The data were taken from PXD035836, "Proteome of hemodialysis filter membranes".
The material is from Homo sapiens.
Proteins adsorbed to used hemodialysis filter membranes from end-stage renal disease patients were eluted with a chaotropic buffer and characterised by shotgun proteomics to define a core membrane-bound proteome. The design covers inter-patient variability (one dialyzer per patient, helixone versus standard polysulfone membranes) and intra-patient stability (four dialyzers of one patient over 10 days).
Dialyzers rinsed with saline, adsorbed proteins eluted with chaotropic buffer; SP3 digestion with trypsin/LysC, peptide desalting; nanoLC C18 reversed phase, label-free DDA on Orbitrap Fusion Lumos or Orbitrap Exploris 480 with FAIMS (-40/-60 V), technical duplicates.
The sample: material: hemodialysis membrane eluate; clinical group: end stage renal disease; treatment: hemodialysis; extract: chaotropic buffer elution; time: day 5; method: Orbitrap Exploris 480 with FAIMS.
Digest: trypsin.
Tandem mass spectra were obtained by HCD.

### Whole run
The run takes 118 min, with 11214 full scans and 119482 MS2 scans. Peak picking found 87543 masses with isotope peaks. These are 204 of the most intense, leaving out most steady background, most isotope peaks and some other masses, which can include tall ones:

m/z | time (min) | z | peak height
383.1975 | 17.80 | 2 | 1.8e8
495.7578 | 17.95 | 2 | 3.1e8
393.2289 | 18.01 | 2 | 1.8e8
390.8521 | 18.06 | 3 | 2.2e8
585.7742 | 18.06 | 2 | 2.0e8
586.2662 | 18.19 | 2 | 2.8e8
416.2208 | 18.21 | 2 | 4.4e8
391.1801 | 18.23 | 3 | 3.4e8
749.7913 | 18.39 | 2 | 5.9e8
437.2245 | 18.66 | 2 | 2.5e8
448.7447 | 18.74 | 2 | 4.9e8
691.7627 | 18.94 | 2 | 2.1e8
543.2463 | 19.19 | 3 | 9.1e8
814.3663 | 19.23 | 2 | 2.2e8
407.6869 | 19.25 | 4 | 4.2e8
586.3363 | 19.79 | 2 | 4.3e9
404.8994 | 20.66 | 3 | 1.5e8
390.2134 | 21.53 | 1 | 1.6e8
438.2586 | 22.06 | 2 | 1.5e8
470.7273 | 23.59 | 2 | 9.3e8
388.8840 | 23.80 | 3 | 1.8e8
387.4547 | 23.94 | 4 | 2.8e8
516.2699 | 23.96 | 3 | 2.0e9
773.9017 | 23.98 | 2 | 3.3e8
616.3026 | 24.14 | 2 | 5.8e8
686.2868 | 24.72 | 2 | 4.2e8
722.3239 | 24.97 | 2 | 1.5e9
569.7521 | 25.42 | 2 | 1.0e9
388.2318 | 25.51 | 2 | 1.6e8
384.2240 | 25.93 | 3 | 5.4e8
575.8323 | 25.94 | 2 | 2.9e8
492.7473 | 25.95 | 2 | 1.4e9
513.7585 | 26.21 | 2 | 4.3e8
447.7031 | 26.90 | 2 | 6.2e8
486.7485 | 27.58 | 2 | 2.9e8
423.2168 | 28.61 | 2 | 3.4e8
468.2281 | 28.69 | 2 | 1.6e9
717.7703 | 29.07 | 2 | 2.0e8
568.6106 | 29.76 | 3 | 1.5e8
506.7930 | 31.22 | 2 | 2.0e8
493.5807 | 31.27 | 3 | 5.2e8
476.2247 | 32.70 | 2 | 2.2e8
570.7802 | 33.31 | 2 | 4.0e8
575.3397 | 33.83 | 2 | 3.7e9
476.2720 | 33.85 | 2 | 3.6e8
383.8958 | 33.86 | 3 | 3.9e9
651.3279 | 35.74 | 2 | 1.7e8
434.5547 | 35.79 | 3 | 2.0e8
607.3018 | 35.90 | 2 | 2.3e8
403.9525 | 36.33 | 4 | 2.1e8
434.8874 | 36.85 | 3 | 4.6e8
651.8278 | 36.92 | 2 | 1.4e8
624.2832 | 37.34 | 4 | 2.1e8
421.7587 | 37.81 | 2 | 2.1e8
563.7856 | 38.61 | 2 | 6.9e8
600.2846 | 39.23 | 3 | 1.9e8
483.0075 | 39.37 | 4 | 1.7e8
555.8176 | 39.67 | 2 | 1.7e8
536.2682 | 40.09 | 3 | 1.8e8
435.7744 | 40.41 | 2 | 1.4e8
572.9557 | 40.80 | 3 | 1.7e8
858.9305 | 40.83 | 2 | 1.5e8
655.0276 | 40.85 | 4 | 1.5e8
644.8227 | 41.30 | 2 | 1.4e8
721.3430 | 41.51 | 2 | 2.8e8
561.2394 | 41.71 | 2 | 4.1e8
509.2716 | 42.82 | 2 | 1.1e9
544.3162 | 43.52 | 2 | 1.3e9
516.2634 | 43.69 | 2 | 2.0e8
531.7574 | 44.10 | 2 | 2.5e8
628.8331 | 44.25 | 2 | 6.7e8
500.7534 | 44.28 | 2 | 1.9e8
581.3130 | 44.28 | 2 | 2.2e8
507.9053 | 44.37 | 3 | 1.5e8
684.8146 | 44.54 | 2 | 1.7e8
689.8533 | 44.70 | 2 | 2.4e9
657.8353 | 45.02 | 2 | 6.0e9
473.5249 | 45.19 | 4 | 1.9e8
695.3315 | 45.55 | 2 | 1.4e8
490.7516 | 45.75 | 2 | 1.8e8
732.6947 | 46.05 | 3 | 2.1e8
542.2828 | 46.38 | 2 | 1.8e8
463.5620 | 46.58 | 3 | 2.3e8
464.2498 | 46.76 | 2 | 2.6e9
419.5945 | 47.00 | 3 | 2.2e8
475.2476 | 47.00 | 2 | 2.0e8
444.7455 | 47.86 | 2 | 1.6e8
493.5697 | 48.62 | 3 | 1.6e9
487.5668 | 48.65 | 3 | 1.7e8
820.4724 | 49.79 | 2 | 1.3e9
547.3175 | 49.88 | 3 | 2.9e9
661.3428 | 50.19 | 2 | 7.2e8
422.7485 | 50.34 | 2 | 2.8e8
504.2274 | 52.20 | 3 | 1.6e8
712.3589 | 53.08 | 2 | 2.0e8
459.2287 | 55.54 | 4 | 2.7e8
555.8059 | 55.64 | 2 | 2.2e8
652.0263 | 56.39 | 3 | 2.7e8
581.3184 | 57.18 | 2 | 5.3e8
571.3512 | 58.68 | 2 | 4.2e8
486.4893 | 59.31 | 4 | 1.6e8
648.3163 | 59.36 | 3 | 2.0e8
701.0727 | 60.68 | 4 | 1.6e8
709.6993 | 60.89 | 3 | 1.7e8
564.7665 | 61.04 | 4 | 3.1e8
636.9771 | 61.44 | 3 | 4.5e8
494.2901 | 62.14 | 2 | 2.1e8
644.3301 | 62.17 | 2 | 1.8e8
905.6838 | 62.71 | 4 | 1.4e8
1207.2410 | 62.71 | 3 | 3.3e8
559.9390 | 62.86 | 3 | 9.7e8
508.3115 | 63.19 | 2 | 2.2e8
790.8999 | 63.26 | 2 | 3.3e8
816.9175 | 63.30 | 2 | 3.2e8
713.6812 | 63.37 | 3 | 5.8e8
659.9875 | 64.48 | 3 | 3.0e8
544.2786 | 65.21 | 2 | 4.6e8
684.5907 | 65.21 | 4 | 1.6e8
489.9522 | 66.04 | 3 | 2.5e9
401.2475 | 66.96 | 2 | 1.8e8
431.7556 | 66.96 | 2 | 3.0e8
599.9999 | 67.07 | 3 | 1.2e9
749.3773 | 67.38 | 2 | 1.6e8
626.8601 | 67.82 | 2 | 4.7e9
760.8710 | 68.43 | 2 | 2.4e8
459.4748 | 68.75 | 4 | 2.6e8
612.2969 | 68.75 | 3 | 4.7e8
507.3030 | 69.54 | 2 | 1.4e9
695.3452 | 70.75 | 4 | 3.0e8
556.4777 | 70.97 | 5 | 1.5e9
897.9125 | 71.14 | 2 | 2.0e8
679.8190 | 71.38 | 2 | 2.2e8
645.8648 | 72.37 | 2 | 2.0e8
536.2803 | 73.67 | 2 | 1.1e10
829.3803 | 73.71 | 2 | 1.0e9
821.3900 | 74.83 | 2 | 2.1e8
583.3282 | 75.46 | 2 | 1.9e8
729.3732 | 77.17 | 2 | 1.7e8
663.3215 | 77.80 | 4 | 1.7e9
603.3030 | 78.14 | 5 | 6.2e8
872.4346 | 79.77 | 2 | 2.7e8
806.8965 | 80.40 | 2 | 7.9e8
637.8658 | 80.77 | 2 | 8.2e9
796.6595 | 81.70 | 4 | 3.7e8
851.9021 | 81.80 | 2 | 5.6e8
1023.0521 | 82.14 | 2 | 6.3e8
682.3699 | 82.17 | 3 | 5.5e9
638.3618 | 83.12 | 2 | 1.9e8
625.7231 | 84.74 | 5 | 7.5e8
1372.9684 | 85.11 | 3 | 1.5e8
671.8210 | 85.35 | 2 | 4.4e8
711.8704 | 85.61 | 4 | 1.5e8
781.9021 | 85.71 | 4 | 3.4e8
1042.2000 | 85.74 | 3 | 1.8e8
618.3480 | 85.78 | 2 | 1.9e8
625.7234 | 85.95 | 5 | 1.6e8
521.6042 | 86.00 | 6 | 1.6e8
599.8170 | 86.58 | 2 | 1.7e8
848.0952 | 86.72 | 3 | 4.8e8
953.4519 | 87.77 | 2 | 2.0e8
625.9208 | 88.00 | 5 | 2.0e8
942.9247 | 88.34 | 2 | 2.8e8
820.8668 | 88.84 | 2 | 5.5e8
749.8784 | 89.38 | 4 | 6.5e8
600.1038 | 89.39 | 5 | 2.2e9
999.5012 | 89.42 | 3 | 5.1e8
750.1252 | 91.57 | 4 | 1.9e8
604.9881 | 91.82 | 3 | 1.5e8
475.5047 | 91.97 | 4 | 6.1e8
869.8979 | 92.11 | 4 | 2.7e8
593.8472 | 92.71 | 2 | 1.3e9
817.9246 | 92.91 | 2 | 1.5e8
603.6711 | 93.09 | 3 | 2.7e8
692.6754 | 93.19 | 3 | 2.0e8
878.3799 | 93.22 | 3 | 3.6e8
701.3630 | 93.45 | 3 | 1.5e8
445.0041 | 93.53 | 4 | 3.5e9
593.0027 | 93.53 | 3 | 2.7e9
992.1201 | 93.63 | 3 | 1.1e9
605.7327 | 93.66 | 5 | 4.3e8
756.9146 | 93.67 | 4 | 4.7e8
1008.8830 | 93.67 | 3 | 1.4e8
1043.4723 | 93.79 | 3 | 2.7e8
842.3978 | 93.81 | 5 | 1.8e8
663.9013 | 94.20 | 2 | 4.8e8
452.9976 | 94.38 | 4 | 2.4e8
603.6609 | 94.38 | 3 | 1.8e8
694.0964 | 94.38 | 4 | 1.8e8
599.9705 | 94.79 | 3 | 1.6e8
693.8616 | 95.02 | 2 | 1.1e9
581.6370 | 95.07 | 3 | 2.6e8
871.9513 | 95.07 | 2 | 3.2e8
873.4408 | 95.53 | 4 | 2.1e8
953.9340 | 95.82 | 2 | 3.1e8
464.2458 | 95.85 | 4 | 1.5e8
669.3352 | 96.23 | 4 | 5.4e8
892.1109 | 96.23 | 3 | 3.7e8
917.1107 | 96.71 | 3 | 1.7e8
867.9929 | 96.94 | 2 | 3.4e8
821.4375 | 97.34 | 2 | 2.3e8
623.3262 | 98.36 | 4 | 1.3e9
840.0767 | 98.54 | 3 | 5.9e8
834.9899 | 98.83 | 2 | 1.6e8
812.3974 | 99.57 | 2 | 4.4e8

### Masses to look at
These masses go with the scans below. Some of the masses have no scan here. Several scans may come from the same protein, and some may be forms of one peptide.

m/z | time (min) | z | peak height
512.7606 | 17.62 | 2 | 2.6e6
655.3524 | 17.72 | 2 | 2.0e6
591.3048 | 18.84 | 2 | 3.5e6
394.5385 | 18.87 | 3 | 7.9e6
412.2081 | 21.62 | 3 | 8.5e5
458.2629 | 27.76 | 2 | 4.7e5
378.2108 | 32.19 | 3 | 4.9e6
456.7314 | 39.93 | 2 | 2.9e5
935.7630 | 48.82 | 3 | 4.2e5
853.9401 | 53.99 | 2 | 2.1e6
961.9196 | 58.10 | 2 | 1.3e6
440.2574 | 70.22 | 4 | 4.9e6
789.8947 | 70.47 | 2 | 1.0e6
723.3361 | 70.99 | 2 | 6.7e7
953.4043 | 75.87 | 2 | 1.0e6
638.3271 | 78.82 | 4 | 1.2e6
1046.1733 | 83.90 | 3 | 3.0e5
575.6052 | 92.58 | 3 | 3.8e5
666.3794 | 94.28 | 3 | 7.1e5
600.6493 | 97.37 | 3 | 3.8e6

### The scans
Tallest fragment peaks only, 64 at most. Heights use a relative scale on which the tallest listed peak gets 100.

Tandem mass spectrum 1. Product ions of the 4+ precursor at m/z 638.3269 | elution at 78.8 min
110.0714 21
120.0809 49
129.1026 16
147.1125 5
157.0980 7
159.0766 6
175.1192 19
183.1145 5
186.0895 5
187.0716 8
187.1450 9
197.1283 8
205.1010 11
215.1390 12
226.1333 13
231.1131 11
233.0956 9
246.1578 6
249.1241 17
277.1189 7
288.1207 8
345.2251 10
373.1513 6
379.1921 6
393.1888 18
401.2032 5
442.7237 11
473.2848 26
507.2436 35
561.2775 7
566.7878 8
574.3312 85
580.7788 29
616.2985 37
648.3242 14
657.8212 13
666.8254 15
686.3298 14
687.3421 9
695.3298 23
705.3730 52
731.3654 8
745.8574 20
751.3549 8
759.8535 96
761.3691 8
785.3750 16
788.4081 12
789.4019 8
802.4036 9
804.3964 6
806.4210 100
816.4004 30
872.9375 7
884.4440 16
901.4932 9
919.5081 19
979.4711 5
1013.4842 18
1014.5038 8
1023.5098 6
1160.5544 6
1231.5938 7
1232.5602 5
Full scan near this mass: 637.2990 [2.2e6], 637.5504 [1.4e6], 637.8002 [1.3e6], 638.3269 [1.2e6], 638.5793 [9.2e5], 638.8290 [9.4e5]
Putative IDs:
- FRQESHVEFATGELLTMTQVAR | confident, 99%
Assignments: 175.1192: y(1)+, 246.1578: y(2)+, 345.2251: y(3)+, 473.2848: y(4)+, 574.3312: y(5)+, 705.3730: y(6)+, 806.4210: y(7)+, 919.5081: y(8)+, 561.2775: b(4)+, 785.3750: b(6)+, 393.1888: b(6)++, 884.4440: b(7)+, 442.7237: b(7)++, 1013.4842: b(8)+, 507.2436: b(8)++, 1160.5544: b(9)+, 580.7788: b(9)++, 1231.5938: b(10)+, 616.2985: b(10)++, 666.8254: b(11)++, 695.3298: b(12)++, 759.8535: b(13)++, 816.4004: b(14)++, 872.9375: b(15)++, 788.4081: y(7)-H2O+, 789.4019: y(7)-NH3+, 901.4932: y(8)-H2O+, 657.8212: b(11)-H2O++, 686.3298: b(12)-H2O++, 159.0766: internal-TG, 187.0716: internal-GE, 187.1450: internal-LT-CO, 197.1283: internal-LT-H2O, 205.1010: internal-TM-CO, 215.1390: internal-LT, 233.0956: internal-TM, 249.1241: internal-EF-CO, 277.1189: internal-EF, 288.1207: internal-TGE, 401.2032: internal-TGEL, 110.0714: immonium H, 120.0809: immonium F

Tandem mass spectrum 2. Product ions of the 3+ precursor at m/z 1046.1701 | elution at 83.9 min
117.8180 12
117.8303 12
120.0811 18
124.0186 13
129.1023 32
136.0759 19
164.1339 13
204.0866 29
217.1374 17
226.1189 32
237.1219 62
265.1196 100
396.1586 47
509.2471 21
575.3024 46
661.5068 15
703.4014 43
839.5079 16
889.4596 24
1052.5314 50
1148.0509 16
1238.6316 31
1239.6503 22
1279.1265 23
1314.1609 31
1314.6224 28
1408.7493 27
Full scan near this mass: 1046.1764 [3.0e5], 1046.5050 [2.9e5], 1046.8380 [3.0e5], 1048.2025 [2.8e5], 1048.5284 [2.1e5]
Putative IDs:
- TYMLAFDVN[Deamidated]DEKNWGLSVYADKPETTK | tentative, 45%
- TYMLAFDVNDEKN[Deamidated]WGLSVYADKPETTK | doubtful, 35%
The fragments leave the site open.
Assignments, taking the likeliest candidate: 575.3024: y(5)+, 703.4014: y(6)+, 889.4596: y(8)+, 1052.5314: y(9)+, 1238.6316: y(11)+, 1408.7493: y(13)+, 1148.0509: y(20)++, 1279.1265: y(22)++, 1314.6224: y(23)++, 265.1196: b(2)+, 396.1586: b(3)+, 509.2471: b(4)+, 129.1023: y(1)-H2O+, 237.1219: a(2)+, 120.0811: immonium F, 136.0759: immonium Y

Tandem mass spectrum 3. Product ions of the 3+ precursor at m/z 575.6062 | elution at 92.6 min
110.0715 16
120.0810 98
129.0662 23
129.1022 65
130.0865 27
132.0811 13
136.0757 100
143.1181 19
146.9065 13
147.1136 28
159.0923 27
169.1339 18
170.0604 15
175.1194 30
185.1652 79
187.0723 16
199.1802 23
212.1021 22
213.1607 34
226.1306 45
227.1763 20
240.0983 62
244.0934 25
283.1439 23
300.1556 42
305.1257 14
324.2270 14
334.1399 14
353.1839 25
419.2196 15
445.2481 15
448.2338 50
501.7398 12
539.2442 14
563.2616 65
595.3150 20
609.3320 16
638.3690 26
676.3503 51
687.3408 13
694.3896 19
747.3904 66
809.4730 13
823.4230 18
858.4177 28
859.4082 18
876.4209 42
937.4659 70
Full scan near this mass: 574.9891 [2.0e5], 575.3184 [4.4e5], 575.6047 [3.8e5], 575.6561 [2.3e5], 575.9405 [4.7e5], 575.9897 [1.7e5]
Putative IDs:
- [Glu->pyro-Glu]-EQLGEFYEALDC[Carbamidomethyl]LR | leaning, 70%
Assignments: 175.1194: y(1)+, 448.2338: y(3)+, 563.2616: y(4)+, 676.3503: y(5)+, 747.3904: y(6)+, 876.4209: y(7)+, 240.0983: b(2)+, 353.1839: b(3)+, 539.2442: b(5)+, 858.4177: y(7)-H2O+, 859.4082: y(7)-NH3+, 212.1021: a(2)+, 187.0723: internal-GE, 300.1556: internal-LGE, 334.1399: internal-GEF, 120.0810: immonium F, 136.0757: immonium Y

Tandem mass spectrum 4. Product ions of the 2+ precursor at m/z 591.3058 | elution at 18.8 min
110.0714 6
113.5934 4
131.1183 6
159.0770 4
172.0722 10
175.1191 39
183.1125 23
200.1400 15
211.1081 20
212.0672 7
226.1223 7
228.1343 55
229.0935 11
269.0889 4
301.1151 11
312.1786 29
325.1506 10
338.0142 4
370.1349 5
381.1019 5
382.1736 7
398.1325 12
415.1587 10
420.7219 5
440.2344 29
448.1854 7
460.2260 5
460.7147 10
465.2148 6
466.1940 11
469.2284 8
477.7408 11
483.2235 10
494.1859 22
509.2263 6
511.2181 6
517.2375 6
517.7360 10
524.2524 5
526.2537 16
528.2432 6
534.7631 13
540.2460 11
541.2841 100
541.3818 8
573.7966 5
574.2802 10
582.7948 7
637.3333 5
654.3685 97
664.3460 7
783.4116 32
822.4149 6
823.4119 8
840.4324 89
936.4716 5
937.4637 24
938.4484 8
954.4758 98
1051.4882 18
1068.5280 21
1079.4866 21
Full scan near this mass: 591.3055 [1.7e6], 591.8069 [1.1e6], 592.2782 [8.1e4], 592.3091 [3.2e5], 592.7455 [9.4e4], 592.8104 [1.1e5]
Putative IDs:
- LNNGEITQHR | confident, 99%
Assignments: 175.1191: y(1)+, 312.1786: y(2)+, 440.2344: y(3)+, 541.2841: y(4)+, 654.3685: y(5)+, 783.4116: y(6)+, 840.4324: y(7)+, 420.7219: y(7)++, 954.4758: y(8)+, 477.7408: y(8)++, 1068.5280: y(9)+, 534.7631: y(9)++, 228.1343: b(2)+, 528.2432: b(5)+, 524.2524: y(4)-NH3+, 822.4149: y(7)-H2O+, 823.4119: y(7)-NH3+, 936.4716: y(8)-H2O+, 469.2284: y(8)-NH3++, 1051.4882: y(9)-NH3+, 526.2537: y(9)-NH3++, 211.1081: b(2)-NH3+, 325.1506: b(3)-NH3+, 382.1736: b(4)-NH3+, 511.2181: b(5)-NH3+, 200.1400: a(2)+, 582.7948: precursor-NH3++, 172.0722: internal-NG, 229.0935: internal-NN, 301.1151: internal-NGE, 415.1587: internal-NNGE, 110.0714: immonium H

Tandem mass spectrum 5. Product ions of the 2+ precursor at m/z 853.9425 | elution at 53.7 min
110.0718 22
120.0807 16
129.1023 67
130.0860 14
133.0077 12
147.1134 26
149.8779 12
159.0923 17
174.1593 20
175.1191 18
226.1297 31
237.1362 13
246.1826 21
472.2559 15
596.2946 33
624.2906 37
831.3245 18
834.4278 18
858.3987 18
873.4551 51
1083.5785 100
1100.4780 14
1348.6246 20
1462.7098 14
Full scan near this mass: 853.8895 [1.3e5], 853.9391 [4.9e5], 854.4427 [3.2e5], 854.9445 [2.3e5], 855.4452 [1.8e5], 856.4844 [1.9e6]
Putative IDs:
- GVGWSHPLPQC[Carbamidomethyl]EIVK | fairly confident, 90%
Assignments: 147.1134: y(1)+, 246.1826: y(2)+, 873.4551: y(7)+, 1083.5785: y(9)+, 624.2906: b(6)+, 834.4278: b(8)+, 1348.6246: b(12)+, 130.0860: y(1)-NH3+, 129.1023: a(2)+, 596.2946: a(6)+, 110.0718: immonium H, 159.0923: immonium W

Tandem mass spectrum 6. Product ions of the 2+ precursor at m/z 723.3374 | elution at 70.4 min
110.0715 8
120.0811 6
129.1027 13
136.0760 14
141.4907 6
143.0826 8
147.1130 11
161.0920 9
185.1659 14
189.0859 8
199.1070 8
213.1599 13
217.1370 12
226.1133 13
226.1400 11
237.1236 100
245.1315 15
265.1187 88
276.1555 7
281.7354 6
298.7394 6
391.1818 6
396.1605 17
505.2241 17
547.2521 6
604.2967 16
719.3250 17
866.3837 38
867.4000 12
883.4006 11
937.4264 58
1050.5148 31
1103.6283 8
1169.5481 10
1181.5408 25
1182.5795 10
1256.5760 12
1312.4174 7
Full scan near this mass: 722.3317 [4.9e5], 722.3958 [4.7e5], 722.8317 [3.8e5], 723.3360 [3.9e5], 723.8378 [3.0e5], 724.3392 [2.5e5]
Putative IDs:
- TYMLAFDVNDEK | confident, 99%
Assignments: 147.1130: y(1)+, 276.1555: y(2)+, 391.1818: y(3)+, 505.2241: y(4)+, 604.2967: y(5)+, 719.3250: y(6)+, 866.3837: y(7)+, 937.4264: y(8)+, 1050.5148: y(9)+, 1181.5408: y(10)+, 265.1187: b(2)+, 396.1605: b(3)+, 129.1027: y(1)-H2O+, 237.1236: a(2)+, 217.1370: internal-ML-CO, 245.1315: internal-ML, 120.0811: immonium F, 136.0760: immonium Y

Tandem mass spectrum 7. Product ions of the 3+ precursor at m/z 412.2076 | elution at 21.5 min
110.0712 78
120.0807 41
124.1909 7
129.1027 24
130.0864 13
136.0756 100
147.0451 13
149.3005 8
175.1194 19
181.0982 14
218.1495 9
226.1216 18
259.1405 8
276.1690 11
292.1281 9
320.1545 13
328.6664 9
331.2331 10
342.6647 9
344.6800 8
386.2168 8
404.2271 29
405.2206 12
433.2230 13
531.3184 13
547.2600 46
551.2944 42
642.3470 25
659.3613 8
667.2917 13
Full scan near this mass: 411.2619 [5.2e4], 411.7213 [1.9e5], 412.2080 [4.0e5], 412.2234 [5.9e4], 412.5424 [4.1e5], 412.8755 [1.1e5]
Putative IDs:
- RFENHFQTR | confident, 99%
Assignments: 175.1194: y(1)+, 276.1690: y(2)+, 404.2271: y(3)+, 551.2944: y(4)+, 344.6800: y(5)++, 433.2230: b(3)+, 547.2600: b(4)+, 342.6647: b(5)++, 259.1405: y(2)-NH3+, 386.2168: y(3)-H2O+, 667.2917: b(5)-NH3+, 405.2206: a(3)+, 110.0712: immonium H, 120.0807: immonium F

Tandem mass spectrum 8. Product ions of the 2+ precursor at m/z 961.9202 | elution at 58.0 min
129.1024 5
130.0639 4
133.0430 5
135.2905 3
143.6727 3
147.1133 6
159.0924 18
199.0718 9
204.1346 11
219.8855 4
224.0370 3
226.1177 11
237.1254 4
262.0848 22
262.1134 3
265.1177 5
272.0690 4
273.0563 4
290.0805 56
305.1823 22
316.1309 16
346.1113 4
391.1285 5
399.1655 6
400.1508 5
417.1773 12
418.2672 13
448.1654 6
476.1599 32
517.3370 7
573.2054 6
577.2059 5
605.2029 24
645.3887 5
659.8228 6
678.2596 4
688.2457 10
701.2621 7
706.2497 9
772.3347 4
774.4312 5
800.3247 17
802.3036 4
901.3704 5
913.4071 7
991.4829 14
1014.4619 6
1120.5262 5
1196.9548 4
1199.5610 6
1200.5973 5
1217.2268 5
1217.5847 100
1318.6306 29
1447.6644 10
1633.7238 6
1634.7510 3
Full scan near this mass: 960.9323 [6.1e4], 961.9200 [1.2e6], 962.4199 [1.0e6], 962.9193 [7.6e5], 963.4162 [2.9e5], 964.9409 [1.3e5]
Putative IDs:
- C[Carbamidomethyl]EWETPEGC[Carbamidomethyl]EQVLTGK | confident, 99%
Assignments: 147.1133: y(1)+, 204.1346: y(2)+, 305.1823: y(3)+, 418.2672: y(4)+, 517.3370: y(5)+, 645.3887: y(6)+, 774.4312: y(7)+, 991.4829: y(9)+, 1120.5262: y(10)+, 1217.5847: y(11)+, 1318.6306: y(12)+, 659.8228: y(12)++, 1447.6644: y(13)+, 1633.7238: y(14)+, 290.0805: b(2)+, 476.1599: b(3)+, 605.2029: b(4)+, 706.2497: b(5)+, 129.1024: y(1)-H2O+, 1199.5610: y(11)-H2O+, 272.0690: b(2)-H2O+, 688.2457: b(5)-H2O+, 133.0430: a(1)+, 262.0848: a(2)+, 448.1654: a(3)+, 577.2059: a(4)+, 678.2596: a(5)+, 316.1309: internal-EW, 399.1655: internal-WET-H2O, 417.1773: internal-WET, 159.0924: immonium W

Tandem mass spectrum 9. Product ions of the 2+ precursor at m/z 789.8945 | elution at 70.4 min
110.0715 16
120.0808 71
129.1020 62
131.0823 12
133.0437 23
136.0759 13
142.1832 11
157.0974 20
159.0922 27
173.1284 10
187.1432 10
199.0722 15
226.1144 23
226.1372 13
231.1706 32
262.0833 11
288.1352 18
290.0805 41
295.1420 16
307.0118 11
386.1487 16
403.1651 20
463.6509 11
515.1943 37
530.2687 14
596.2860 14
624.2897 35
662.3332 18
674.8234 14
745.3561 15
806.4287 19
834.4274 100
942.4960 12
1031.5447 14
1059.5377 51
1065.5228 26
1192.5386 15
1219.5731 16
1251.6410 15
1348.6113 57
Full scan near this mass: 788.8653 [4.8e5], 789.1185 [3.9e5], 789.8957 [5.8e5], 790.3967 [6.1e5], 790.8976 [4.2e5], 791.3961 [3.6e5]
Compared with scan 5, the neutral mass is about 128.10 Da lighter. The peaks in common include scan 5's b(6)+, b(8)+ and b(12)+. Moved by the same mass: scan 5's y(7)+ to 745.3561 (y(6)+ here).
Putative IDs:
- GVGWSHPLPQC[Carbamidomethyl]EIV | fairly confident, 85%
Assignments: 231.1706: y(2)+, 745.3561: y(6)+, 157.0974: b(2)+, 624.2897: b(6)+, 834.4274: b(8)+, 1059.5377: b(10)+, 530.2687: b(10)++, 1219.5731: b(11)+, 1348.6113: b(12)+, 674.8234: y(11)-NH3++, 129.1020: a(2)+, 806.4287: a(8)+, 1031.5447: a(10)+, 290.0805: internal-C[Carbamidomethyl]E, 386.1487: internal-PQC[Carbamidomethyl], 403.1651: internal-C[Carbamidomethyl]EI, 515.1943: internal-PQC[Carbamidomethyl]E, 596.2860: internal-PLPQC[Carbamidomethyl], 110.0715: immonium H, 133.0437: immonium C(cam), 159.0922: immonium W

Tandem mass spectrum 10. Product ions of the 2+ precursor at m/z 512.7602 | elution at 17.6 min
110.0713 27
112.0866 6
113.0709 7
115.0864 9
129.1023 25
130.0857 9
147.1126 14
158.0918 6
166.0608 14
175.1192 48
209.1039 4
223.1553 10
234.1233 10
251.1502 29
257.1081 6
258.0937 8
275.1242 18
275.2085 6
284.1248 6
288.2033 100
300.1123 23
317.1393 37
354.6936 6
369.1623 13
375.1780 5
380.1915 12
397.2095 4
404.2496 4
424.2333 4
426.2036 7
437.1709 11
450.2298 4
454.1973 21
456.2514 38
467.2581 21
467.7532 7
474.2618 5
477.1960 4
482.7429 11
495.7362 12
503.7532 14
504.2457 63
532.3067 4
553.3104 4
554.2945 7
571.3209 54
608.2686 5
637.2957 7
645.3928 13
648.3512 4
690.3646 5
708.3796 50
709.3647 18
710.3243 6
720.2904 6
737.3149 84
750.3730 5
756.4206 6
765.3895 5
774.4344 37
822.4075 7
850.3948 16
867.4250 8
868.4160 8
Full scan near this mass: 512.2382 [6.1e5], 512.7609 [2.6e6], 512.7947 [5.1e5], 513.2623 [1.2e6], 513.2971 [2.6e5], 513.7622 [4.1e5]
Putative IDs:
- C[Carbamidomethyl]RHPGELR | confident, 99%
Assignments: 175.1192: y(1)+, 288.2033: y(2)+, 571.3209: y(5)+, 708.3796: y(6)+, 354.6936: y(6)++, 317.1393: b(2)+, 454.1973: b(3)+, 608.2686: b(5)+, 737.3149: b(6)+, 369.1623: b(6)++, 850.3948: b(7)+, 158.0918: y(1)-NH3+, 553.3104: y(5)-H2O+, 554.2945: y(5)-NH3+, 690.3646: y(6)-H2O+, 424.2333: y(7)-NH3++, 300.1123: b(2)-NH3+, 437.1709: b(3)-NH3+, 720.2904: b(6)-NH3+, 426.2036: a(3)+, 822.4075: a(7)+, 503.7532: precursor-H2O++, 504.2457: precursor-NH3++, 284.1248: internal-PGE, 397.2095: internal-PGEL, 110.0713: immonium H, 112.0866: immonium R-NH3

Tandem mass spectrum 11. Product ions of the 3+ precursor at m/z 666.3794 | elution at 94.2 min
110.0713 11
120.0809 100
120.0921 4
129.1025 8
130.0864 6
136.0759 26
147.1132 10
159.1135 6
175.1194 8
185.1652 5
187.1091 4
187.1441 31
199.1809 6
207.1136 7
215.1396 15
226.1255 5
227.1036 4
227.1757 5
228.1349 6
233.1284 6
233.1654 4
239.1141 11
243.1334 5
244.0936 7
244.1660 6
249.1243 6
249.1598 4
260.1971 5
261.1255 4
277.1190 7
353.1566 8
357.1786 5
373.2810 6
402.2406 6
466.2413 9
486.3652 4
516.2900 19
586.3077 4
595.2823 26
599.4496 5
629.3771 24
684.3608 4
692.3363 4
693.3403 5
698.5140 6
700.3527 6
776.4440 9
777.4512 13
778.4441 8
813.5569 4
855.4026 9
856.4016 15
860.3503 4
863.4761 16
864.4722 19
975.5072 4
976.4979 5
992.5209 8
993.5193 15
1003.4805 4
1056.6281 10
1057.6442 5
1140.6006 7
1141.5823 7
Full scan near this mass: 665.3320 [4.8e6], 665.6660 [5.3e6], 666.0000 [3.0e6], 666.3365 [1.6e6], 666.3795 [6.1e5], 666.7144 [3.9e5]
Putative IDs:
- TILEENIQDQDVLLLIK | confident, 99%
Assignments: 147.1132: y(1)+, 260.1971: y(2)+, 373.2810: y(3)+, 187.1441: y(3)++, 486.3652: y(4)+, 599.4496: y(5)+, 698.5140: y(6)+, 1056.6281: y(9)+, 215.1396: b(2)+, 586.3077: b(5)+, 700.3527: b(6)+, 129.1025: y(1)-H2O+, 130.0864: y(1)-NH3+
Probable second peptide in the scan: THNLEPYFESFINNLR, charge 3, m/z 665.33; its peaks: 175.1194: y(1)+, 239.1141: b(2)+, 353.1566: b(3)+, 466.2413: b(4)+, 516.2900: y(4)+, 595.2823: b(5)+, 629.3771: y(5)+, 692.3363: b(6)+, 776.4440: y(6)+, 855.4026: b(7)+, 863.4761: y(7)+, 992.5209: y(8)+

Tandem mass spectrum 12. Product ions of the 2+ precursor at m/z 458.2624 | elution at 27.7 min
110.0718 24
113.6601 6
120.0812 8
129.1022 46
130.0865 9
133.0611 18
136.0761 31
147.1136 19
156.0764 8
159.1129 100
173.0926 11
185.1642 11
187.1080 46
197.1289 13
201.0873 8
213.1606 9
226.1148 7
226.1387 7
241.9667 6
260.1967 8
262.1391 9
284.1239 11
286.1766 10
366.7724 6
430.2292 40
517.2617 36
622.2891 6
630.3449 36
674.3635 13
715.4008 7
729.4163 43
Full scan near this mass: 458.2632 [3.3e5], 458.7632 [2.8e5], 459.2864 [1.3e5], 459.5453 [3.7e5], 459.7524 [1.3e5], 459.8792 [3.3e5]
Putative IDs:
- TALGSSLPGL | fairly confident, 95%
Assignments: 173.0926: b(2)+, 286.1766: b(3)+, 430.2292: b(5)+, 517.2617: b(6)+, 630.3449: b(7)+

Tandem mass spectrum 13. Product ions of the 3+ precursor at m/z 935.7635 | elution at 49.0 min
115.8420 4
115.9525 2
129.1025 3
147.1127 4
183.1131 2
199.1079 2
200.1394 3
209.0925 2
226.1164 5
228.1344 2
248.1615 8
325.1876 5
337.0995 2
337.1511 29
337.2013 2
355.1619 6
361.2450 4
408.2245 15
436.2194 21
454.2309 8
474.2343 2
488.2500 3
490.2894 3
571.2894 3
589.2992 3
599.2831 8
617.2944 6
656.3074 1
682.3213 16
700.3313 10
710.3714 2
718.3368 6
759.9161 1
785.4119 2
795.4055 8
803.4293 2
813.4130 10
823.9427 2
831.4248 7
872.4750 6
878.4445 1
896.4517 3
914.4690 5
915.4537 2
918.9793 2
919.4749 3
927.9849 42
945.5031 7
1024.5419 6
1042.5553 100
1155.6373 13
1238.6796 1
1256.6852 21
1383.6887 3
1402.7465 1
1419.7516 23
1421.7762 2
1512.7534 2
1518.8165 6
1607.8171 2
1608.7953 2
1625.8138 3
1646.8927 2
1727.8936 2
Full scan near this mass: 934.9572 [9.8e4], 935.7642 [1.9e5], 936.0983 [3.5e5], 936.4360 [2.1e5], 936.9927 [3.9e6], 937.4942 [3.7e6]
Putative IDs:
- KMTEEFDEDSGDYPLTMAGPQWKK isolated at M+2 | tentative, 60%
Assignments: 147.1127: y(1)+, 945.5031: y(8)+, 1256.6852: y(11)+, 1419.7516: y(12)+, 710.3714: y(12)++, 129.1025: y(1)-H2O+, 1238.6796: y(11)-H2O+, 1402.7465: y(12)-NH3+

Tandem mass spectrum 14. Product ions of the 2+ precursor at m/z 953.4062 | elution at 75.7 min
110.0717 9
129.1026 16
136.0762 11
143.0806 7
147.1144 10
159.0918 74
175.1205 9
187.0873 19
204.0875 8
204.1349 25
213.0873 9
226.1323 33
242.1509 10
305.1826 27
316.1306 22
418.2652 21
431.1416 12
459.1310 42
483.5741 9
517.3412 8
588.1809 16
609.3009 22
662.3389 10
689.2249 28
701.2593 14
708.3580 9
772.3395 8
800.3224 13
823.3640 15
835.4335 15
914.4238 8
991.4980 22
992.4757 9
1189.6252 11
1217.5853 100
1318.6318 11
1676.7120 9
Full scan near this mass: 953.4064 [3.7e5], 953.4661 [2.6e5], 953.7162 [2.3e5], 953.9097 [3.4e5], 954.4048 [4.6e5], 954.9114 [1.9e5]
Against scan 8, the neutral mass is about 17.03 Da lighter. Shared peaks include scan 8's y(1)+, y(2)+, y(3)+, y(4)+, y(5)+, y(9)+, y(11)+ and y(12)+. Moved by the same mass: scan 8's b(3)+ to 459.1310, b(4)+ to 588.1809, b(5)+ to 689.2249.
Putative IDs:
- C[Pyro-carbamidomethyl]EWETPEGC[Carbamidomethyl]EQVLTGK | leaning, 70%
Assignments: 147.1144: y(1)+, 204.1349: y(2)+, 305.1826: y(3)+, 418.2652: y(4)+, 517.3412: y(5)+, 991.4980: y(9)+, 1217.5853: y(11)+, 609.3009: y(11)++, 1318.6318: y(12)+, 459.1310: b(3)+, 588.1809: b(4)+, 689.2249: b(5)+, 129.1026: y(1)-H2O+, 431.1416: a(3)+, 316.1306: internal-EW, 701.2593: internal-PEGC[Carbamidomethyl]EQ, 159.0918: immonium W

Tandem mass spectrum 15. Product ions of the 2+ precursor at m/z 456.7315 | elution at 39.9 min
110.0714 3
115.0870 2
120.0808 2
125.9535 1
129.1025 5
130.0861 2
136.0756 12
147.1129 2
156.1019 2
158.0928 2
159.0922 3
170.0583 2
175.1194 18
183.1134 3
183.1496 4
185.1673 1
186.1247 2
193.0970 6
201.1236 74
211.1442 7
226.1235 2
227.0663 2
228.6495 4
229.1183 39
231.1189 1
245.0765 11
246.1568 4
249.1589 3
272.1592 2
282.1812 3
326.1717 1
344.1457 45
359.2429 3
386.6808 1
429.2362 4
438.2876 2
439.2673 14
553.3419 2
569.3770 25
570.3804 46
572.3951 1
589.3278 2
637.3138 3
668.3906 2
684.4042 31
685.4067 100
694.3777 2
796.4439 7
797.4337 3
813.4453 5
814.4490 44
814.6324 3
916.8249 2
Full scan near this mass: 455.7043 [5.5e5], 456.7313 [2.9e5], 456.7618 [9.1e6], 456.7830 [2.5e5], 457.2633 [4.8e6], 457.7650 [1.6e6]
Putative IDs: not identified
Part of the spectrum fits: VEDIPLAR, charge 2, m/z 456.76; its peaks: 175.1194: y(1)+, 229.1183: b(2)+, 246.1568: y(2)+, 344.1457: b(3)+, 359.2429: y(3)+, 569.3770: y(5)+, 684.4042: y(6)+, 813.4453: y(7)+

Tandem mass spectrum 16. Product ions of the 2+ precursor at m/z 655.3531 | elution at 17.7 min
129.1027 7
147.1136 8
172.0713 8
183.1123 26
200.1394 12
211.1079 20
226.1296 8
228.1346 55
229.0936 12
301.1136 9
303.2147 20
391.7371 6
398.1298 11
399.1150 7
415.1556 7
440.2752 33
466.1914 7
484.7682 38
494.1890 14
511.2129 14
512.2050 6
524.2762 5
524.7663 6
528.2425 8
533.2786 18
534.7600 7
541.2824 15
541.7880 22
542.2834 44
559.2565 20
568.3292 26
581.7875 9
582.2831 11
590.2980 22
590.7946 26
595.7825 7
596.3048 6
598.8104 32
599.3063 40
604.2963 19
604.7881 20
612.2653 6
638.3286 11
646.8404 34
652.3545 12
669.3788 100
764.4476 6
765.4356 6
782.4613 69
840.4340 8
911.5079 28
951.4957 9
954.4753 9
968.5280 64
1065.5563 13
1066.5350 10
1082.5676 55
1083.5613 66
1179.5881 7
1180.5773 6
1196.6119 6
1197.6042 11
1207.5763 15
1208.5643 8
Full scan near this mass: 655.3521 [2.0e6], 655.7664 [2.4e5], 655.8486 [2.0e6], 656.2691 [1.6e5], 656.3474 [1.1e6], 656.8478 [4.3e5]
Against scan 4, the neutral mass is about 128.09 Da heavier. Recurring here: scan 4's b(2)+ and b(5)+. Moved by the same mass: that scan's y(1)+ to 303.2147 (y(2)+ here), y(2)+ to 440.2752 (y(3)+ here), y(3)+ to 568.3292 (y(4)+ here), y(4)+ to 669.3788 (y(5)+ here), y(5)+ to 782.4613 (y(6)+ here).
Putative IDs:
- LNNGEITQHRK | confident, 99%
Assignments: 147.1136: y(1)+, 303.2147: y(2)+, 440.2752: y(3)+, 568.3292: y(4)+, 669.3788: y(5)+, 782.4613: y(6)+, 391.7371: y(6)++, 911.5079: y(7)+, 968.5280: y(8)+, 484.7682: y(8)++, 1082.5676: y(9)+, 541.7880: y(9)++, 1196.6119: y(10)+, 598.8104: y(10)++, 228.1346: b(2)+, 528.2425: b(5)+, 129.1027: y(1)-H2O+, 652.3545: y(5)-NH3+, 764.4476: y(6)-H2O+, 765.4356: y(6)-NH3+, 951.4957: y(8)-NH3+, 1065.5563: y(9)-NH3+, 533.2786: y(9)-NH3++, 1179.5881: y(10)-NH3+, 590.2980: y(10)-NH3++, 211.1079: b(2)-NH3+, 511.2129: b(5)-NH3+, 200.1394: a(2)+, 646.8404: precursor-NH3++, 172.0713: internal-NG, 229.0936: internal-NN, 301.1136: internal-NGE, 415.1556: internal-NNGE, 590.7946: y(10)-NH3++ iso1, 599.3063: y(10)++ iso1

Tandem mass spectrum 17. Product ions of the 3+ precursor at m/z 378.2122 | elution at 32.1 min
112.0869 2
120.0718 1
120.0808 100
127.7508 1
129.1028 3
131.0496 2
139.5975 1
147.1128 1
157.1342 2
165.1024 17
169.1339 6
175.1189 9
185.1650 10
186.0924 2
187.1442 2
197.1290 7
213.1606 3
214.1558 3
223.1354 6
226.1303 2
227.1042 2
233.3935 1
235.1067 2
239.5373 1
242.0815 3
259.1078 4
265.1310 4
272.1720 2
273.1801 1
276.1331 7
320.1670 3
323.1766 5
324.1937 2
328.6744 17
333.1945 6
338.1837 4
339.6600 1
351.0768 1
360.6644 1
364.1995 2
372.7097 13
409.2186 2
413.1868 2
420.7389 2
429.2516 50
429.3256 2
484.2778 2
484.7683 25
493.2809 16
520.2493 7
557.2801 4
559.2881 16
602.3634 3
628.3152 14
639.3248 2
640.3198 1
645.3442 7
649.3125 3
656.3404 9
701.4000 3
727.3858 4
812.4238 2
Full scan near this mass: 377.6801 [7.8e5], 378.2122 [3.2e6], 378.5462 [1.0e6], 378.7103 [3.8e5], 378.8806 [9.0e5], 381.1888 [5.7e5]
Putative IDs:
- FQLVAENRR | confident, 99%
Assignments: 175.1189: y(1)+, 223.1354: y(3)++, 645.3442: y(5)+, 323.1766: y(5)++, 372.7097: y(6)++, 429.2516: y(7)++, 493.2809: y(8)++, 276.1331: b(2)+, 557.2801: y(4)-NH3+, 628.3152: y(5)-NH3+, 727.3858: y(6)-NH3+, 364.1995: y(6)-NH3++, 420.7389: y(7)-NH3++, 484.2778: y(8)-H2O++, 484.7683: y(8)-NH3++, 259.1078: b(2)-NH3+, 185.1650: internal-LV-CO, 213.1606: internal-LV, 112.0869: immonium R-NH3, 120.0808: immonium F

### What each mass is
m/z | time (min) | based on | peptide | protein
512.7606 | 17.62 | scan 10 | C[Carbamidomethyl]RHPGELR | C4BPA
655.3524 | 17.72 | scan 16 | LNNGEITQHRK | C4BPA
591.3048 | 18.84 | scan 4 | LNNGEITQHR | C4BPA
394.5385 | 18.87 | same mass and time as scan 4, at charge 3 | LNNGEITQHR | C4BPA
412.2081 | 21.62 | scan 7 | RFENHFQTR | DNAJB9
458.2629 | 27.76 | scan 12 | TALGSSLPGL | NAV2
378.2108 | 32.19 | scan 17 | FQLVAENRR | ITIH2
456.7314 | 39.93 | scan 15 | unassigned | -
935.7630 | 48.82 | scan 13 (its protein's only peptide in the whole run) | KMTEEFDEDSGDYPLTMAGPQWKK isolated at M+2 (uncertain) | STAG2, if the peptide is right (rests on one peptide)
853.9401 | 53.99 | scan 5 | GVGWSHPLPQC[Carbamidomethyl]EIVK | C4BPA
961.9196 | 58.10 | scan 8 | C[Carbamidomethyl]EWETPEGC[Carbamidomethyl]EQVLTGK | C4BPA
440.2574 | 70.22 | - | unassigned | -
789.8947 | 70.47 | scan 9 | GVGWSHPLPQC[Carbamidomethyl]EIV | C4BPA
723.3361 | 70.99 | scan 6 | TYMLAFDVNDEK | ORM1
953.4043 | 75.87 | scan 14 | C[Pyro-carbamidomethyl]EWETPEGC[Carbamidomethyl]EQVLTGK (uncertain) | C4BPA, if the peptide is right
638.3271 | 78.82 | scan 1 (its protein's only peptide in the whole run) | FRQESHVEFATGELLTMTQVAR | HMCN2 (rests on one peptide)
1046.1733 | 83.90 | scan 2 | TYMLAFDVN[Deamidated]DEKNWGLSVYADKPETTK (only a guess) | ORM1, if the peptide is right
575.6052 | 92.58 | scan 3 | [Glu->pyro-Glu]-EQLGEFYEALDC[Carbamidomethyl]LR (uncertain) | ORM1, if the peptide is right
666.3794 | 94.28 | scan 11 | TILEENIQDQDVLLLIK | UBAC1
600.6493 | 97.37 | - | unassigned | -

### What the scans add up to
- Scans 4, 5, 8, 9, 10 and 16: 6 peptides of C4b-binding protein alpha chain (C4BPA, P04003). These scans cover residues 113-120, 160-174, 370-380 and 538-553 of its 597 residues. Scan 14 may belong here too.